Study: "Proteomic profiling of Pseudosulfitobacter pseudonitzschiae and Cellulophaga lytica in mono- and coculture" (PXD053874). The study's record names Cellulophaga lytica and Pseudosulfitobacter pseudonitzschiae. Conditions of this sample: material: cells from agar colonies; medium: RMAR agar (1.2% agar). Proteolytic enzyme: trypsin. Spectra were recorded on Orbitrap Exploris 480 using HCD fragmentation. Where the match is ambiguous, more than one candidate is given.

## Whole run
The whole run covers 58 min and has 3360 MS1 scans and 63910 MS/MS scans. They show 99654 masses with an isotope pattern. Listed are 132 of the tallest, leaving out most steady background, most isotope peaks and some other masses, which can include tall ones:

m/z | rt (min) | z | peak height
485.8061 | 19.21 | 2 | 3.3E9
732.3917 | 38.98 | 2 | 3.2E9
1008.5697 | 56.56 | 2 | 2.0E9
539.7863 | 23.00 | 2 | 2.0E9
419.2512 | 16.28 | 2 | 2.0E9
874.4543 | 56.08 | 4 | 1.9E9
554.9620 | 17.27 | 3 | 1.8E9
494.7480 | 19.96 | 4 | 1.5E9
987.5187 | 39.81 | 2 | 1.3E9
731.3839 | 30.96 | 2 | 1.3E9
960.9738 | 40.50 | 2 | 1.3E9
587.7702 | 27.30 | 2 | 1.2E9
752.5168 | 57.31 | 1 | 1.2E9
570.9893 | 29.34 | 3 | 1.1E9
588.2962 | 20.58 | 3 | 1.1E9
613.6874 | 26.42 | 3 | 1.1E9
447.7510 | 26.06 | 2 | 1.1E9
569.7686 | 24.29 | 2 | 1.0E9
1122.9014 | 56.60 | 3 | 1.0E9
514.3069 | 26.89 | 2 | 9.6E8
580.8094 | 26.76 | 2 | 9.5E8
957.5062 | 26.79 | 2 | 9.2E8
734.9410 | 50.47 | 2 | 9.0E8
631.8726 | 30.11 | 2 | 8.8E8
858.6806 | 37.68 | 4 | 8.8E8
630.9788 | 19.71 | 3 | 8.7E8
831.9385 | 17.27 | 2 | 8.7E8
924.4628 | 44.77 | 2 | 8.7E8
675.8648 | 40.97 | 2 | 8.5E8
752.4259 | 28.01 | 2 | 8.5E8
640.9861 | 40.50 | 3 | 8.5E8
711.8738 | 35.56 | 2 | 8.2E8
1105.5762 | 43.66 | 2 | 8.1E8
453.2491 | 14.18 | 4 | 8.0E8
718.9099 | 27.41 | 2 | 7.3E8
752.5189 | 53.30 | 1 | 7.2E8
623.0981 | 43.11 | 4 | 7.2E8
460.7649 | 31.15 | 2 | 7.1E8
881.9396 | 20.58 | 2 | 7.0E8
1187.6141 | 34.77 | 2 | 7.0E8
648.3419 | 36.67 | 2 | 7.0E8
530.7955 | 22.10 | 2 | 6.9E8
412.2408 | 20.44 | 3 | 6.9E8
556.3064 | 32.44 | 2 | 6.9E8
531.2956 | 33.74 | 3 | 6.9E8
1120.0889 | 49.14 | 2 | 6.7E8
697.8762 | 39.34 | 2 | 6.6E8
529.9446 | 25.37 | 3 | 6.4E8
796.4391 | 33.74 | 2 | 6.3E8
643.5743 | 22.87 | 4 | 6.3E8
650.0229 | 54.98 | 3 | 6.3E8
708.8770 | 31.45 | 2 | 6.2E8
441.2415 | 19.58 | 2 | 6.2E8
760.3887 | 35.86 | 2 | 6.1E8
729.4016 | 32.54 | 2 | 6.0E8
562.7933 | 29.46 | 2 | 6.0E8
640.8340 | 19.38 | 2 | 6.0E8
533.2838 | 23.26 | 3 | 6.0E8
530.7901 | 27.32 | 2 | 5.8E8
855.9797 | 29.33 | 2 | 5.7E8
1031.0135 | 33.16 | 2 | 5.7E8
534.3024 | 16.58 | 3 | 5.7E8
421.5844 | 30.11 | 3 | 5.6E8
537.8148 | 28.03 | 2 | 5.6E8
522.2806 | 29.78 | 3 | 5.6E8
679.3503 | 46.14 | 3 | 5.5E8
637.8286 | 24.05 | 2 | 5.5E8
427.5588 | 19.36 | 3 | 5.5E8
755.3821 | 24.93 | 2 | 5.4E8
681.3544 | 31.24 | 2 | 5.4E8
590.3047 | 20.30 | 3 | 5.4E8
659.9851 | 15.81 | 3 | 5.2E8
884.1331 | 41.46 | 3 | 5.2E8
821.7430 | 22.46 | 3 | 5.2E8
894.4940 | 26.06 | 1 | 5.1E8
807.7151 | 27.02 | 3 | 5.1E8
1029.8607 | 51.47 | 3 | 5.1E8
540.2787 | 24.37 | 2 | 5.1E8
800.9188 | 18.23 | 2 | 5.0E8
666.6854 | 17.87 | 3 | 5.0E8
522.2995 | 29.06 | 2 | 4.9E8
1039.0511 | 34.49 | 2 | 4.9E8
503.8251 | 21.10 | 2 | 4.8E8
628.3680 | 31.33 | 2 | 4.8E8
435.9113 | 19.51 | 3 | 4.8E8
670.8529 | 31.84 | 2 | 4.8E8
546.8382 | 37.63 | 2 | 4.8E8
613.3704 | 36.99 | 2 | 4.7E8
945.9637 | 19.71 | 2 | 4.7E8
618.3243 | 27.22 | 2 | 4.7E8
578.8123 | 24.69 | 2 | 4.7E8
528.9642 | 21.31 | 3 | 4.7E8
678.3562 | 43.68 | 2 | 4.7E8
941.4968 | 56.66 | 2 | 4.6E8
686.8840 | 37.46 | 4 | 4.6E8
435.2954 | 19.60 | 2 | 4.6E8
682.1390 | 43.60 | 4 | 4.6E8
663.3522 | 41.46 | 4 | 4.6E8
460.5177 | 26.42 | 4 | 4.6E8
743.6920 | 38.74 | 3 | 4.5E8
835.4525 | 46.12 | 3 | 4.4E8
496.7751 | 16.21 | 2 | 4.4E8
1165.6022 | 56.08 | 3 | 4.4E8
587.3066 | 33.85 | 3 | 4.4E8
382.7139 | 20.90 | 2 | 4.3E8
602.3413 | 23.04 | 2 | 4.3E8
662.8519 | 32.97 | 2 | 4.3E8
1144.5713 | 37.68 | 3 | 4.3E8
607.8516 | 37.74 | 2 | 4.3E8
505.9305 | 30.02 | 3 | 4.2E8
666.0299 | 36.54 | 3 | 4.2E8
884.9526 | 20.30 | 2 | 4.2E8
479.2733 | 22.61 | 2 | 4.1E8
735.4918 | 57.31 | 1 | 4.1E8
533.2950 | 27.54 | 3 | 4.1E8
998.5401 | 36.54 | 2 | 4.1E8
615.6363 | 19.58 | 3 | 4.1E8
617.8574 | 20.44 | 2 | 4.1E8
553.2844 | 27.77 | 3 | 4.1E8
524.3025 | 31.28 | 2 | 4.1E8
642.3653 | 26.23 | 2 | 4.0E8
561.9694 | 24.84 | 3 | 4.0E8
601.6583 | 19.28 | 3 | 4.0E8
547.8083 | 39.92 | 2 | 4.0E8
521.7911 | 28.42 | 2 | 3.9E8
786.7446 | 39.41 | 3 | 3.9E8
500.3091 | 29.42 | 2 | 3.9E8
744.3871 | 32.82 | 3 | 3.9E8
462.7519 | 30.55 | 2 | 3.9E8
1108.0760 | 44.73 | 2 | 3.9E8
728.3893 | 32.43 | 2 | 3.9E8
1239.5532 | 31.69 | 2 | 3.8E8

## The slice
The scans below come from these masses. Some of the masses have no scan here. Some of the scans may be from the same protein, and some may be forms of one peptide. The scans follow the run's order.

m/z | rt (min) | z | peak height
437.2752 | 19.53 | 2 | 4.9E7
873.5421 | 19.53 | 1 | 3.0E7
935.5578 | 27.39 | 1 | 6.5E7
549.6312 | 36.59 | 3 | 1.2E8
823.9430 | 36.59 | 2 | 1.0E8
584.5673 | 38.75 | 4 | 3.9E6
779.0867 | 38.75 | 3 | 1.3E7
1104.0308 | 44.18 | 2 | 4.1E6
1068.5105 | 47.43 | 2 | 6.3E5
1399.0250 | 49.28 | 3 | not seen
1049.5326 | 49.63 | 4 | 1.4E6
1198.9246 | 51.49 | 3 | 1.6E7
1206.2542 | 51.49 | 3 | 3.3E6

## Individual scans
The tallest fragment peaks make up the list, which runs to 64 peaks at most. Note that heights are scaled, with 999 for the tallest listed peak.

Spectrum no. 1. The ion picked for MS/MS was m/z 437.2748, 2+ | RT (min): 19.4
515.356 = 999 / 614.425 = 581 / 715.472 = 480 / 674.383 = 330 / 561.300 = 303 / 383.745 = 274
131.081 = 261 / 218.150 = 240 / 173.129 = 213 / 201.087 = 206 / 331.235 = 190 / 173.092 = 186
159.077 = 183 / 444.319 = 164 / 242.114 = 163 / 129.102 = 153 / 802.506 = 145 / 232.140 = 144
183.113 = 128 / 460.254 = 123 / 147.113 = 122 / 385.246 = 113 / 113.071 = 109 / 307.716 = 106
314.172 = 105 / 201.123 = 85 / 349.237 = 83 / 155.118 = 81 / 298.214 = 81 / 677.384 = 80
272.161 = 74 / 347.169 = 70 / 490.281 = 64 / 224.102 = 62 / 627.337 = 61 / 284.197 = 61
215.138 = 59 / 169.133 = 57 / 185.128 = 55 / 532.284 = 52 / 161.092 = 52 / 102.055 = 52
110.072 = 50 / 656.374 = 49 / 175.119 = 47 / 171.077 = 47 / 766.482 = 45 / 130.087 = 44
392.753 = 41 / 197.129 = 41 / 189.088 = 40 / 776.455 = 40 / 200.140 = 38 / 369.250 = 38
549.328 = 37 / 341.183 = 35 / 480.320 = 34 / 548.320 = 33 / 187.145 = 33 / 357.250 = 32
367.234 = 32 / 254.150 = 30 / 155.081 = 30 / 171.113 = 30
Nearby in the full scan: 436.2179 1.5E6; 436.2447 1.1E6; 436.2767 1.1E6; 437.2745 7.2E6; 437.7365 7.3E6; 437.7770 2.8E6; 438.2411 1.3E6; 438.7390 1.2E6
Best candidate: ASTVALIAK (0.99)
Protein: ATP synthase subunit alpha (atpA, F0RHV5)
Assigned peaks: 515.36 -> y5; 614.43 -> y6; 715.47 -> y7; 131.08 -> a2; 218.15 -> y2; 331.24 -> y3; 159.08 -> b2; 444.32 -> y4; 242.11 -> b3-H2O; 129.10 -> y1-H2O; 802.51 -> y8; 147.11 -> y1; 385.25 -> int TVAL; 307.72 -> y6++; 201.12 -> y2-NH3; 349.24 -> y7-H2O++; 298.21 -> int ALI; 272.16 -> int TVA; 284.20 -> int VAL; 185.13 -> int AL; 161.09 -> int ST-CO; 171.08 -> int ST-H2O; 130.09 -> y1-NH3; 392.75 -> y8-H2O++; 189.09 -> int ST; 200.14 -> y2-H2O; 369.25 -> int ALIA; 341.18 -> b4-H2O; 254.15 -> int TVA-H2O; 171.11 -> int VA
Probable co-eluting peptide: AELTLDGR (2+), giving 175.12 -> y1; 201.09 -> b2; 232.14 -> y2; 314.17 -> b3; 347.17 -> y3; 460.25 -> y4; 561.30 -> y5; 674.38 -> y6

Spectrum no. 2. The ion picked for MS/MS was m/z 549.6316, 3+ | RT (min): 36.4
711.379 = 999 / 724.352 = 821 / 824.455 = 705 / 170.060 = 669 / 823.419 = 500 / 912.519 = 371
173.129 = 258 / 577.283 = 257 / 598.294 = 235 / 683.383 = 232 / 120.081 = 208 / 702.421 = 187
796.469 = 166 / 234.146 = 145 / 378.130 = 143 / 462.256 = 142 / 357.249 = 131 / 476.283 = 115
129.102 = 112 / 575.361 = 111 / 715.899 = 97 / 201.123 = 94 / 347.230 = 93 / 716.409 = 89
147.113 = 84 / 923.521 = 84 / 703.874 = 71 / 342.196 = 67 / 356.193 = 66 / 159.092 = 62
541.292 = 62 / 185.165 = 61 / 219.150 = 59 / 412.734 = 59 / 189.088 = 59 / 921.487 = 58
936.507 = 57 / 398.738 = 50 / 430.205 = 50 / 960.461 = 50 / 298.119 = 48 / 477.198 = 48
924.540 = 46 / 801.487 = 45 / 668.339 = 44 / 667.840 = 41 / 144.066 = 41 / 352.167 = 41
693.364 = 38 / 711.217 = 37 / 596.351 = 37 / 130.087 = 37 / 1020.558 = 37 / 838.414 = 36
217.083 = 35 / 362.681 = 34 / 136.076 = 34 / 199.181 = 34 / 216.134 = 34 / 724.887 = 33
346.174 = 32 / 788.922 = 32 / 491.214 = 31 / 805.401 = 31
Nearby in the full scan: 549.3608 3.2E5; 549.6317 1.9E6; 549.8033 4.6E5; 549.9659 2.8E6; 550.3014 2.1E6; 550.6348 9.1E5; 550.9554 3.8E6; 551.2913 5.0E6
Best candidate: DTGRPALIVFDDLSK (0.99)
Protein: ATP synthase subunit alpha (atpA, F0RHV5)
Assigned peaks: 711.38 -> b7; 724.35 -> y6; 824.46 -> b8; 823.42 -> y7; 173.13 -> int LS-CO; 577.28 -> y5; 598.29 -> b6; 683.38 -> a7; 120.08 -> immonium F; 796.47 -> a8; 234.15 -> y2; 378.13 -> int FDD; 462.26 -> y4; 129.10 -> y1-H2O; 715.90 -> y13++; 201.12 -> int LS; 347.23 -> y3; 147.11 -> y1; 356.19 -> b7++; 412.73 -> b8++; 189.09 -> a2; 936.51 -> y8; 430.21 -> b4; 477.20 -> int VFDD; 693.36 -> b7-H2O; 130.09 -> y1-NH3; 217.08 -> b2; 362.68 -> y6++; 216.13 -> y2-H2O; 491.21 -> int FDDL

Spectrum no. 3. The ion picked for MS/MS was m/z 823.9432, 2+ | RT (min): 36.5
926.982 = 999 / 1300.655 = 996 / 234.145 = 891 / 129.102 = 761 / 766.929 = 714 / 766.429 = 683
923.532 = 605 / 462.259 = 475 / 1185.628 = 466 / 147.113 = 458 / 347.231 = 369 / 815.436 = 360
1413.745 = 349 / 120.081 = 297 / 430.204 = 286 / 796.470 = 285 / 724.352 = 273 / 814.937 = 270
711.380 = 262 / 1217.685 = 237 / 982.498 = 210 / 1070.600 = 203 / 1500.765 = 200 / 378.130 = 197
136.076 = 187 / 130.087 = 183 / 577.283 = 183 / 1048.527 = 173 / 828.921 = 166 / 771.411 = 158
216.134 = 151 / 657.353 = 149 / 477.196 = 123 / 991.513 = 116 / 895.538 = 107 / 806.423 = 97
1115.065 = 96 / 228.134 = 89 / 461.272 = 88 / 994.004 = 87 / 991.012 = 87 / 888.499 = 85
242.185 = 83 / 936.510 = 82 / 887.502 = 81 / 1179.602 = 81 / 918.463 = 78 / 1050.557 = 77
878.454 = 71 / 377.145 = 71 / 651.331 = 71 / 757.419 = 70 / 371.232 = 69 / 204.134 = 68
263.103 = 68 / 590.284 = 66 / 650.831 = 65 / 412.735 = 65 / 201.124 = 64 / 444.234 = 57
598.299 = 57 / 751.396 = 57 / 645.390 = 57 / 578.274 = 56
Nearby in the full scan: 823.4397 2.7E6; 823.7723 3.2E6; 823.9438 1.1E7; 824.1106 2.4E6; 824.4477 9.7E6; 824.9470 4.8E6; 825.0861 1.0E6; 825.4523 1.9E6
Same neutral mass as scan 2, at another charge and at about the same time. The peaks in common include scan 2's b8++, y1, y2, y3, y4, y5, y6 and y8.
Best candidate: DTGRPALIVFDDLSK (0.99)
Protein: ATP synthase subunit alpha (atpA, F0RHV5)
Assigned peaks: 1300.66 -> b12; 234.15 -> y2; 129.10 -> y1-H2O; 766.93 -> y14++ iso1; 766.43 -> y14++; 923.53 -> b9; 462.26 -> y4; 1185.63 -> b11; 147.11 -> y1; 347.23 -> y3; 815.44 -> parent-NH3++; 1413.75 -> b13; 120.08 -> immonium F; 430.20 -> b4; 724.35 -> y6; 814.94 -> parent-H2O++; 711.38 -> b7; 1217.69 -> y11; 1070.60 -> b10; 1500.77 -> b14; 378.13 -> int FDD; 130.09 -> y1-NH3; 577.28 -> y5; 216.13 -> y2-H2O; 477.20 -> int VFDD; 895.54 -> a9; 936.51 -> y8; 651.33 -> b12++ iso1; 757.42 -> y14-H2O++; 263.10 -> int FD; 650.83 -> b12++; 412.74 -> b8++; 201.12 -> int LS; 598.30 -> b6

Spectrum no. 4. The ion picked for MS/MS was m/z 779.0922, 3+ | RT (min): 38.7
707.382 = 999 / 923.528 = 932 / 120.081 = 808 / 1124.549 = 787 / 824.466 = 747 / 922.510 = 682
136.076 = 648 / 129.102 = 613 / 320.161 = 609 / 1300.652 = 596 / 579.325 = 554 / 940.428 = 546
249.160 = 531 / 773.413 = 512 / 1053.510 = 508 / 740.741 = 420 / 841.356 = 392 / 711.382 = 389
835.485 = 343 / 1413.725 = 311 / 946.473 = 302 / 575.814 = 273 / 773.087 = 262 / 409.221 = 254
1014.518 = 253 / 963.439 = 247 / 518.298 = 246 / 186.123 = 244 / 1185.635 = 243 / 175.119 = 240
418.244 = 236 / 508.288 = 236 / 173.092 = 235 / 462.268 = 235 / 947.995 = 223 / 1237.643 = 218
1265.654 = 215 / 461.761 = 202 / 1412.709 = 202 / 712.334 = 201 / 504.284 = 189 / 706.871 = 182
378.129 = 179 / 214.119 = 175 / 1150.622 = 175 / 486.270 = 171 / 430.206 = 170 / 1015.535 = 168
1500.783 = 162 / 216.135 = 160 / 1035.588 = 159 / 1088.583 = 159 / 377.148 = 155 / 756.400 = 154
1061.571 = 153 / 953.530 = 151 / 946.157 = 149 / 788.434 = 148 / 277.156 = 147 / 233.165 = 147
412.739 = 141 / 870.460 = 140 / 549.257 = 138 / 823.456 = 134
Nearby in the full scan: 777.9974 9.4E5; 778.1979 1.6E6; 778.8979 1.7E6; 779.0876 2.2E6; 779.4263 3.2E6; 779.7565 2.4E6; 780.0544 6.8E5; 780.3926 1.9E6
Against scan 2, this peptide measures about 688.38 Da heavier. Recurring here: scan 2's b4, b7, b8 and b8++. Moved by the same mass: scan 2's y1 to 835.49 (y7 here), y2 to 922.51 (y8 here), y3 to 1035.59 (y9 here), y4 to 1150.62 (y10 here), y5 to 1265.65 (y11 here).
Best candidate: DTGRPALIVFDDLSKQAVAYR (0.90)
Protein: ATP synthase subunit alpha (atpA, F0RHV5)
Assigned peaks: 707.38 -> y6; 923.53 -> b9; 120.08 -> immonium F; 824.47 -> b8; 922.51 -> y8; 136.08 -> immonium Y; 1300.65 -> b12; 579.33 -> y5; 773.41 -> parent-NH3+++; 740.74 -> y20+++; 711.38 -> b7; 835.49 -> y7; 1413.73 -> b13; 575.81 -> y10++; 773.09 -> parent-H2O+++; 409.22 -> y3; 518.30 -> y9++; 1185.64 -> b11; 175.12 -> y1; 418.24 -> y7++; 508.29 -> y4; 462.27 -> b9++; 1265.65 -> y11; 461.76 -> y8++; 1412.71 -> y12; 706.87 -> y12++; 378.13 -> int FDD; 1150.62 -> y10; 430.21 -> b4; 1500.78 -> b14; 216.14 -> int SK; 1035.59 -> y9; 756.40 -> y13++; 953.53 -> y17++; 412.74 -> b8++; 870.46 -> b16-NH3++

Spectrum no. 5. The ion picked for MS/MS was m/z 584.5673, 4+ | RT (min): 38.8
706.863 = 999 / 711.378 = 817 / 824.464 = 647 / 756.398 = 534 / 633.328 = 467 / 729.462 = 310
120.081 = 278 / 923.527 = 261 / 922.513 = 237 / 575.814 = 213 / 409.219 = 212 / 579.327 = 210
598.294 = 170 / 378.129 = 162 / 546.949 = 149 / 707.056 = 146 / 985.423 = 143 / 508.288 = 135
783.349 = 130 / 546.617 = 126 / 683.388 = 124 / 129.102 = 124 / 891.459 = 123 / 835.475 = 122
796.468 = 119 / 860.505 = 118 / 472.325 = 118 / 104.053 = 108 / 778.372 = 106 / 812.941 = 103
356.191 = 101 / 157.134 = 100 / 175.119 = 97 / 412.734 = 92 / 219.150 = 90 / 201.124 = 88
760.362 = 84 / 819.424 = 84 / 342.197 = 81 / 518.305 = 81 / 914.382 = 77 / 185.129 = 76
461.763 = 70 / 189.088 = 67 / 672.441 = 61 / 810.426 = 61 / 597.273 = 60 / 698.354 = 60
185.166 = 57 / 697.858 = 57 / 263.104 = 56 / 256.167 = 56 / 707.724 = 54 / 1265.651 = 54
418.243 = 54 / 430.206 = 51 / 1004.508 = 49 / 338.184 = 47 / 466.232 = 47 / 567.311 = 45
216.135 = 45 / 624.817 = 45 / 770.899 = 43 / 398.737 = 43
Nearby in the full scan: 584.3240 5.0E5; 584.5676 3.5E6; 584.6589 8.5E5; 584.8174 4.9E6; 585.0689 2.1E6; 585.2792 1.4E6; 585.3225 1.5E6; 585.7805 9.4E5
The same neutral mass as scan 4, in a different charge state and at about the same time. Shared peaks include scan 4's y7++, y8, y8++, y9++, y10++, y11, y12++ and y13++.
Best candidate: DTGRPALIVFDDLSKQAVAYR (0.99)
Protein: ATP synthase subunit alpha (atpA, F0RHV5)
Assigned peaks: 706.86 -> y12++; 711.38 -> b7; 824.46 -> b8; 756.40 -> y13++; 633.33 -> y11++; 120.08 -> immonium F; 923.53 -> b9; 922.51 -> y8; 575.81 -> y10++; 409.22 -> y3; 579.33 -> y5; 598.29 -> b6; 378.13 -> int FDD; 707.06 -> y19+++; 508.29 -> y4; 683.39 -> a7; 835.48 -> y7; 796.47 -> a8; 812.94 -> y14++; 356.19 -> b7++; 157.13 -> int AL-CO; 175.12 -> y1; 412.73 -> b8++; 201.12 -> int LS; 518.31 -> y9++; 185.13 -> int AL; 461.76 -> y8++; 189.09 -> a2; 698.35 -> y12-H2O++ iso1; 697.86 -> y12-H2O++; 263.10 -> int FD; 1265.65 -> y11; 418.24 -> y7++; 430.21 -> b4; 338.18 -> y2; 216.14 -> int SK; 624.82 -> y11-NH3++
Probable co-eluting peptide: KQSYPSSLMGSLALLR (3+), giving 472.33 -> y4; 672.44 -> y6; 729.46 -> y7; 778.37 -> b7; 860.51 -> y8; 891.46 -> b8

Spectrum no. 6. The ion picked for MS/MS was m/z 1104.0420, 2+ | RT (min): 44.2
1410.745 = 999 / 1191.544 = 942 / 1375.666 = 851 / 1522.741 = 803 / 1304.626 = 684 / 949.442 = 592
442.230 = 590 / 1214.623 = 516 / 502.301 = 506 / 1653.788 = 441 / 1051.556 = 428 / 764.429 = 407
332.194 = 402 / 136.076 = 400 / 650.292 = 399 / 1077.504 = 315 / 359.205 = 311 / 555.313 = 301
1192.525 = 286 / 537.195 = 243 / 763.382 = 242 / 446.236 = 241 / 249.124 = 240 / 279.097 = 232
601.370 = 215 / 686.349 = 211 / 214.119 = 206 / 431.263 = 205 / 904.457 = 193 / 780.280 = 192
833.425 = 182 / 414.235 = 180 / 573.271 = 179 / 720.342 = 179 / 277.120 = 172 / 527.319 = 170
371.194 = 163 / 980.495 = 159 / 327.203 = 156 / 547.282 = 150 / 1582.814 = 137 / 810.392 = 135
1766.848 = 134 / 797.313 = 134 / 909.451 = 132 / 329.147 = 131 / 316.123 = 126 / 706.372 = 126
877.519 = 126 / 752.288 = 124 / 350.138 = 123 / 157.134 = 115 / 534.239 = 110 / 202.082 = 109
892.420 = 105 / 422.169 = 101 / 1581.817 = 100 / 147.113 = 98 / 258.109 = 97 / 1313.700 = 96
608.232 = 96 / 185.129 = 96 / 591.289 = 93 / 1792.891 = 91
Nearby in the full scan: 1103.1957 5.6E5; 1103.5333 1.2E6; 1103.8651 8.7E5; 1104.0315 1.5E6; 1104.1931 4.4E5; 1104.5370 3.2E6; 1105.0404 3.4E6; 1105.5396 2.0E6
Best candidate: EFYDAGNPVYC[+71.0371]IYVAVGQK (0.90)
Protein: ATP synthase subunit alpha (atpA, F0RHV5)
Assigned peaks: 1410.75 -> y12; 1214.62 -> y10; 502.30 -> y5; 1051.56 -> y9; 764.43 -> y7; 332.19 -> y3; 136.08 -> immonium Y; 537.20 -> b4-H2O; 249.12 -> a2; 601.37 -> y6; 431.26 -> y4; 780.28 -> b7-NH3; 414.24 -> y4-NH3; 277.12 -> b2; 327.20 -> int VAVG; 1582.81 -> y14 iso1; 810.39 -> int PVYC[+71.0371]IY; 797.31 -> b7; 877.52 -> y8; 350.14 -> int YDA; 534.24 -> int PVYC[+71.0371]; 422.17 -> b3-H2O; 1581.82 -> y14; 147.11 -> y1; 1313.70 -> y11; 608.23 -> b5-H2O

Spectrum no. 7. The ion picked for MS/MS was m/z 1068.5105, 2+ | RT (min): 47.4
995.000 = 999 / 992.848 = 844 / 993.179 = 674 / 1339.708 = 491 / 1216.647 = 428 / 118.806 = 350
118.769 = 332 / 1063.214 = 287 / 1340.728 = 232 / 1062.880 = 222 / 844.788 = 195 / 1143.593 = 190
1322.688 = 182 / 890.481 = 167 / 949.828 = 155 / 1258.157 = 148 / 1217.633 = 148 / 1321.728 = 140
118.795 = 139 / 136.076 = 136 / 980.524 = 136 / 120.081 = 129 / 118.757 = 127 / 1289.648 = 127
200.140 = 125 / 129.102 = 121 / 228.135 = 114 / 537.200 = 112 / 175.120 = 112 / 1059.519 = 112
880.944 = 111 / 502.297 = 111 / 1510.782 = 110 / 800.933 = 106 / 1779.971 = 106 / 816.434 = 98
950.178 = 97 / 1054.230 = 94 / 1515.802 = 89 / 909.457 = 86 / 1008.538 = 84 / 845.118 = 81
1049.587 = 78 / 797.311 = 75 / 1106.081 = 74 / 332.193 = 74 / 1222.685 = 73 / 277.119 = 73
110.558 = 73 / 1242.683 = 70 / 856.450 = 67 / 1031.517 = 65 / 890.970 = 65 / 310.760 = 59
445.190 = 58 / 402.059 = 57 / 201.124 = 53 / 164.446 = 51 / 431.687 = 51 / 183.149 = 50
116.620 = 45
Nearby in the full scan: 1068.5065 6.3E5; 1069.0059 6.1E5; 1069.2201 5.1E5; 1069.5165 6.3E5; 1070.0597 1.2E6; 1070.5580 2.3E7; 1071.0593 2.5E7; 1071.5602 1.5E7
Compared with scan 6, the neutral mass is about 71.06 Da lighter. Shared peaks include that scan's b2, b7, y3 and y5. Moved by the same mass: scan 6's y12 to 1339.71, y14 to 1510.78.
Best candidate: EFYDAGNPVYCIYVAVGQK (0.90)
Protein: ATP synthase subunit alpha (atpA, F0RHV5)
Assigned peaks: 1339.71 -> y12; 1143.59 -> y10; 1322.69 -> y12-NH3; 136.08 -> immonium Y; 980.52 -> y9; 120.08 -> immonium F; 129.10 -> y1-H2O; 228.14 -> int AVG; 537.20 -> b4-H2O; 502.30 -> y5; 1510.78 -> y14; 797.31 -> b7; 332.19 -> y3; 277.12 -> b2

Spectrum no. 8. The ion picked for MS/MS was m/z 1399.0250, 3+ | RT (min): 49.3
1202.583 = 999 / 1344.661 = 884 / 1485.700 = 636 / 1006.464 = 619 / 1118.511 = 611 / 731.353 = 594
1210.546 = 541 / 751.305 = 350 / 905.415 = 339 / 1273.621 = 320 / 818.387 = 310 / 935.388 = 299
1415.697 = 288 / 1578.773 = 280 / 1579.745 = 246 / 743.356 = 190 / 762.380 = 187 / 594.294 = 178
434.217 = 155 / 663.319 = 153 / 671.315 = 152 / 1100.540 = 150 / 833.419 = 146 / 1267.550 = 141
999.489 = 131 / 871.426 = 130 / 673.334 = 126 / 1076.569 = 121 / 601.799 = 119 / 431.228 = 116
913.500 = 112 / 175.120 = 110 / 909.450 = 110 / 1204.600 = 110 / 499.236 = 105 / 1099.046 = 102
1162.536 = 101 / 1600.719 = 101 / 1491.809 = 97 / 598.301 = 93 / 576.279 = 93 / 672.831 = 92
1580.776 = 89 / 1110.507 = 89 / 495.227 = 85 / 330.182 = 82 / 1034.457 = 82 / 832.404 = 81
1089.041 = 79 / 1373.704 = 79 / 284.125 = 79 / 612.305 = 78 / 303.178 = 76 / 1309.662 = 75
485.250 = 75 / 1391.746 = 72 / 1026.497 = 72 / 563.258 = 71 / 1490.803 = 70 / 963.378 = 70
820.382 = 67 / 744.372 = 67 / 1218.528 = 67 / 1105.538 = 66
Best candidate: TLEEKGALAYTTIVAANASDPAAMQVYAPFTGASIGEYFR (0.90)
Protein: ATP synthase subunit alpha (atpA, F0RHV5)
Assigned peaks: 1344.66 -> y12; 1415.70 -> y13; 1578.77 -> y14; 671.32 -> y5; 1100.54 -> y10; 999.49 -> y9; 871.43 -> y7; 673.33 -> y12++ iso1; 1076.57 -> b10; 431.23 -> int VYAP; 913.50 -> b9; 175.12 -> y1; 499.24 -> int PAAMQ; 1491.81 -> b14 iso1; 598.30 -> int PAAMQV; 672.83 -> y12++; 284.13 -> int DPA; 485.25 -> y3; 1391.75 -> b13; 1490.80 -> b14

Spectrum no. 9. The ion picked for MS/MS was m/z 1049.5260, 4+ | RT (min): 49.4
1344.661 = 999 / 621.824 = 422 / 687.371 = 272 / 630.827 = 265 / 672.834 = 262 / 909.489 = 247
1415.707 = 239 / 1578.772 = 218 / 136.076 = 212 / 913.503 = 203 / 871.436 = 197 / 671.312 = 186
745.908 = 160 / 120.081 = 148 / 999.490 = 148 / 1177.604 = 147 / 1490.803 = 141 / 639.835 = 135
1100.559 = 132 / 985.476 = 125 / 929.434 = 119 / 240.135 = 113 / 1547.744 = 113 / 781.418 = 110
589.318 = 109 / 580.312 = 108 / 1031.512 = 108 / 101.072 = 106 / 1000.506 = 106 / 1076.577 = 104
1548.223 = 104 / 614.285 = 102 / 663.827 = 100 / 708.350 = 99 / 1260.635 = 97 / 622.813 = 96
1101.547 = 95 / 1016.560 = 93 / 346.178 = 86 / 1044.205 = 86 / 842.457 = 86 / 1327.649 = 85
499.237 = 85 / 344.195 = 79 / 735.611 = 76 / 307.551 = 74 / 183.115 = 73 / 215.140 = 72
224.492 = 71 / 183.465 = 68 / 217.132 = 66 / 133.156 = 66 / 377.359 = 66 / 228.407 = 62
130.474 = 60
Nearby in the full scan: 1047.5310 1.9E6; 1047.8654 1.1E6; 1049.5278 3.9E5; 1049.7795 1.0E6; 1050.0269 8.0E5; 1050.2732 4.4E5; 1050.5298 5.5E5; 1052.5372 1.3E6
Same neutral mass as scan 8, in a different charge state and at about the same time. The peaks in common include scan 8's y5, y7, y9, y10, y12, y12++, y13 and y14.
Best candidate: TLEEKGALAYTTIVAANASDPAAMQVYAPFTGASIGEYFR (0.90)
Protein: ATP synthase subunit alpha (atpA, F0RHV5)
Assigned peaks: 1344.66 -> y12; 687.37 -> b13-H2O++; 630.83 -> b12-H2O++; 672.83 -> y12++; 909.49 -> b18++; 1415.71 -> y13; 1578.77 -> y14; 136.08 -> immonium Y; 913.50 -> b9; 871.44 -> y7; 671.31 -> y5; 745.91 -> b14++; 120.08 -> immonium F; 999.49 -> y9; 1177.60 -> b11; 1490.80 -> b14; 639.84 -> b12++; 1100.56 -> y10; 240.14 -> int PAA; 781.42 -> b15++; 589.32 -> b11++; 580.31 -> b11-H2O++; 101.07 -> immonium Q; 1076.58 -> b10; 614.29 -> y4; 663.83 -> y12-H2O++; 708.35 -> y13++; 1260.64 -> b12-H2O; 346.18 -> int PFT; 842.46 -> b8; 1327.65 -> y38+++; 499.24 -> int PAAMQ; 215.14 -> b2

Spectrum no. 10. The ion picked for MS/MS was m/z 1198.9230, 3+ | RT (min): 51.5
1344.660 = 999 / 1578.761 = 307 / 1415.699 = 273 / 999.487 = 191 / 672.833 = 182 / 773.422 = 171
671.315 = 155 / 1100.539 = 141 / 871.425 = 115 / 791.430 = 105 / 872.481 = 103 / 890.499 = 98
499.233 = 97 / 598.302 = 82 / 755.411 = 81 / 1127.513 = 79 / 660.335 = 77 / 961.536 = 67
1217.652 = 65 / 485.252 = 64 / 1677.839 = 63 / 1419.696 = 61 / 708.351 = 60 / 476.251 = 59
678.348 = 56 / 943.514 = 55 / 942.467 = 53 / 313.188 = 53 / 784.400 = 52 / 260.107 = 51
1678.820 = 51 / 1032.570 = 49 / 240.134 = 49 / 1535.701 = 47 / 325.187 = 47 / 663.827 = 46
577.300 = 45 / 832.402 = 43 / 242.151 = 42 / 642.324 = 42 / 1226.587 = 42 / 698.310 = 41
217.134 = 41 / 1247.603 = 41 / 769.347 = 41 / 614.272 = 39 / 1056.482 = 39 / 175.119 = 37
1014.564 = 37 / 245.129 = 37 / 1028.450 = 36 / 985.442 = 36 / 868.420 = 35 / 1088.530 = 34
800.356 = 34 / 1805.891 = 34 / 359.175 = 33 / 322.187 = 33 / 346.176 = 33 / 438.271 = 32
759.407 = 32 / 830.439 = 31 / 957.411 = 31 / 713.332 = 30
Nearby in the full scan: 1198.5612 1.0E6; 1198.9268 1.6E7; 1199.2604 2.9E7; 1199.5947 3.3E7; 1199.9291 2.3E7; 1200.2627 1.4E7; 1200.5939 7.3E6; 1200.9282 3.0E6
Against scan 8, the neutral mass is about 600.31 Da lighter. Recurring here: scan 8's y5, y7, y9, y10, y12, y12++, y13 and y14. Shifted by that mass: that scan's b9 to 313.19 (b4 here), b10 to 476.25 (b5 here), b13 to 791.43 (b8 here), b14 to 890.50 (b9 here).
Best candidate: GALAYTTIVAANASDPAAMQVYAPFTGASIGEYFR (0.99)
Protein: ATP synthase subunit alpha (atpA, F0RHV5)
Assigned peaks: 1344.66 -> y12; 1578.76 -> y14; 1415.70 -> y13; 999.49 -> y9; 672.83 -> y12++; 773.42 -> b8-H2O; 671.32 -> y5; 1100.54 -> y10; 871.43 -> y7; 791.43 -> b8; 872.48 -> b9-H2O; 890.50 -> b9; 499.23 -> int PAAMQ; 598.30 -> int PAAMQV; 660.34 -> b7-H2O; 961.54 -> b10; 1217.65 -> b13; 485.25 -> y3; 1677.84 -> y15; 708.35 -> y13++; 476.25 -> b5; 678.35 -> b7; 942.47 -> y8; 313.19 -> b4; 784.40 -> y6; 260.11 -> int MQ; 1032.57 -> b11; 240.13 -> int PAA; 663.83 -> y12-H2O++; 577.30 -> b6; 242.15 -> b3; 217.13 -> int PF-CO; 1247.60 -> y11; 175.12 -> y1; 1014.56 -> b11-H2O; 245.13 -> int PF; 1088.53 -> y20++; 1805.89 -> y16; 359.18 -> int MQV; 322.19 -> y2; 346.18 -> int PFT

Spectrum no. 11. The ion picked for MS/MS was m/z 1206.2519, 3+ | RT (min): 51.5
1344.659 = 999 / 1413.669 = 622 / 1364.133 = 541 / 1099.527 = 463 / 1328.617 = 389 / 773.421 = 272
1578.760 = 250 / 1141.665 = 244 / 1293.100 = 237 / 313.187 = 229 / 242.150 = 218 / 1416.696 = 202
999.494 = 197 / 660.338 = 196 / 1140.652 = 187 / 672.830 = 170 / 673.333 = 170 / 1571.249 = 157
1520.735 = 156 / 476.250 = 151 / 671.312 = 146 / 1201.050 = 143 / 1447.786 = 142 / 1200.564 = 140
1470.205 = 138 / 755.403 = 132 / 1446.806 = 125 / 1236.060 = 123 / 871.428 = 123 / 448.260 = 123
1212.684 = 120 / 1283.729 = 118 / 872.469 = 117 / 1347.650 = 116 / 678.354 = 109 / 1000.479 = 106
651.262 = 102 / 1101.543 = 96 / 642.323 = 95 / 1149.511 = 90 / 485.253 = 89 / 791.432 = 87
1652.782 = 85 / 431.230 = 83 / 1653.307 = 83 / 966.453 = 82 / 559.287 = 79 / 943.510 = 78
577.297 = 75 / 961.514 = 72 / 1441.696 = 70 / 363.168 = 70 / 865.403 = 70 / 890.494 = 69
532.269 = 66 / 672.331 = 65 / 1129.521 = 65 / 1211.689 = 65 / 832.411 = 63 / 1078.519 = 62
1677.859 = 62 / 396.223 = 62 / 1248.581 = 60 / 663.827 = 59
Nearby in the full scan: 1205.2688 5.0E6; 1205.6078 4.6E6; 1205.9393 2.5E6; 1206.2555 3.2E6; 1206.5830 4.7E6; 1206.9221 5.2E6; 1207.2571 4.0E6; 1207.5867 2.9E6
Compared with scan 10, the neutral mass is about 21.99 Da heavier. Shared peaks include that scan's y3, y5, y7, y9, y12, y12++, y14 and y15.
Best candidate: GALAYTTIVAANASDPAAMQVYAPFTGASIGEYFR with a sodium ion in place of a proton (+21.982 Da) (unlocalised) (0.90)
Protein: ATP synthase subunit alpha (atpA, F0RHV5)
Assigned peaks: 1344.66 -> y12; 1413.67 -> y27++; 1364.13 -> y26++; 1328.62 -> y25++; 773.42 -> b8-H2O; 1578.76 -> y14; 1293.10 -> y24++; 313.19 -> b4; 242.15 -> b3; 999.49 -> y9; 660.34 -> b7-H2O; 672.83 -> y12++; 673.33 -> y12++ iso1; 1571.25 -> y30++; 1520.74 -> y29++; 476.25 -> b5; 671.31 -> y5; 1200.56 -> y22++; 1470.21 -> y28++; 1236.06 -> y23++; 871.43 -> y7; 678.35 -> b7; 485.25 -> y3; 791.43 -> b8; 1652.78 -> y31++; 431.23 -> int VYAP; 559.29 -> b6-H2O; 943.51 -> b10-H2O; 577.30 -> b6; 1441.70 -> b15; 890.49 -> b9; 1677.86 -> y15; 663.83 -> y12-H2O++

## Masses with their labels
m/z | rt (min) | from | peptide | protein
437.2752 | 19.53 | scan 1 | ASTVALIAK | atpA
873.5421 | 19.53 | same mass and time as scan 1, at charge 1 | ASTVALIAK | atpA
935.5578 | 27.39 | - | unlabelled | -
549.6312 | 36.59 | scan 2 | DTGRPALIVFDDLSK | atpA
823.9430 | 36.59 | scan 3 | DTGRPALIVFDDLSK | atpA
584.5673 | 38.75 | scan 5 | DTGRPALIVFDDLSKQAVAYR | atpA
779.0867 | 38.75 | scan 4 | DTGRPALIVFDDLSKQAVAYR | atpA
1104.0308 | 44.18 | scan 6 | EFYDAGNPVYC[+71.0371]IYVAVGQK | atpA
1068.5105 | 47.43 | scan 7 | EFYDAGNPVYCIYVAVGQK | atpA
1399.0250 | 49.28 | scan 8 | TLEEKGALAYTTIVAANASDPAAMQVYAPFTGASIGEYFR | atpA
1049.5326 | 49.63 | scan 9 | TLEEKGALAYTTIVAANASDPAAMQVYAPFTGASIGEYFR | atpA
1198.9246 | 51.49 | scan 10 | GALAYTTIVAANASDPAAMQVYAPFTGASIGEYFR | atpA
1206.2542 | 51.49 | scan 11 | GALAYTTIVAANASDPAAMQVYAPFTGASIGEYFR and a sodium ion in place of a proton (+21.982 Da), position not fixed by the fragments | atpA

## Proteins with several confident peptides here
- Scans 1, 2, 3, 4, 5, 6, 7, 8, 9, 10 and 11: 6 peptides of ATP synthase subunit alpha (atpA, F0RHV5). These scans cover residues 190-278 of its 526 residues.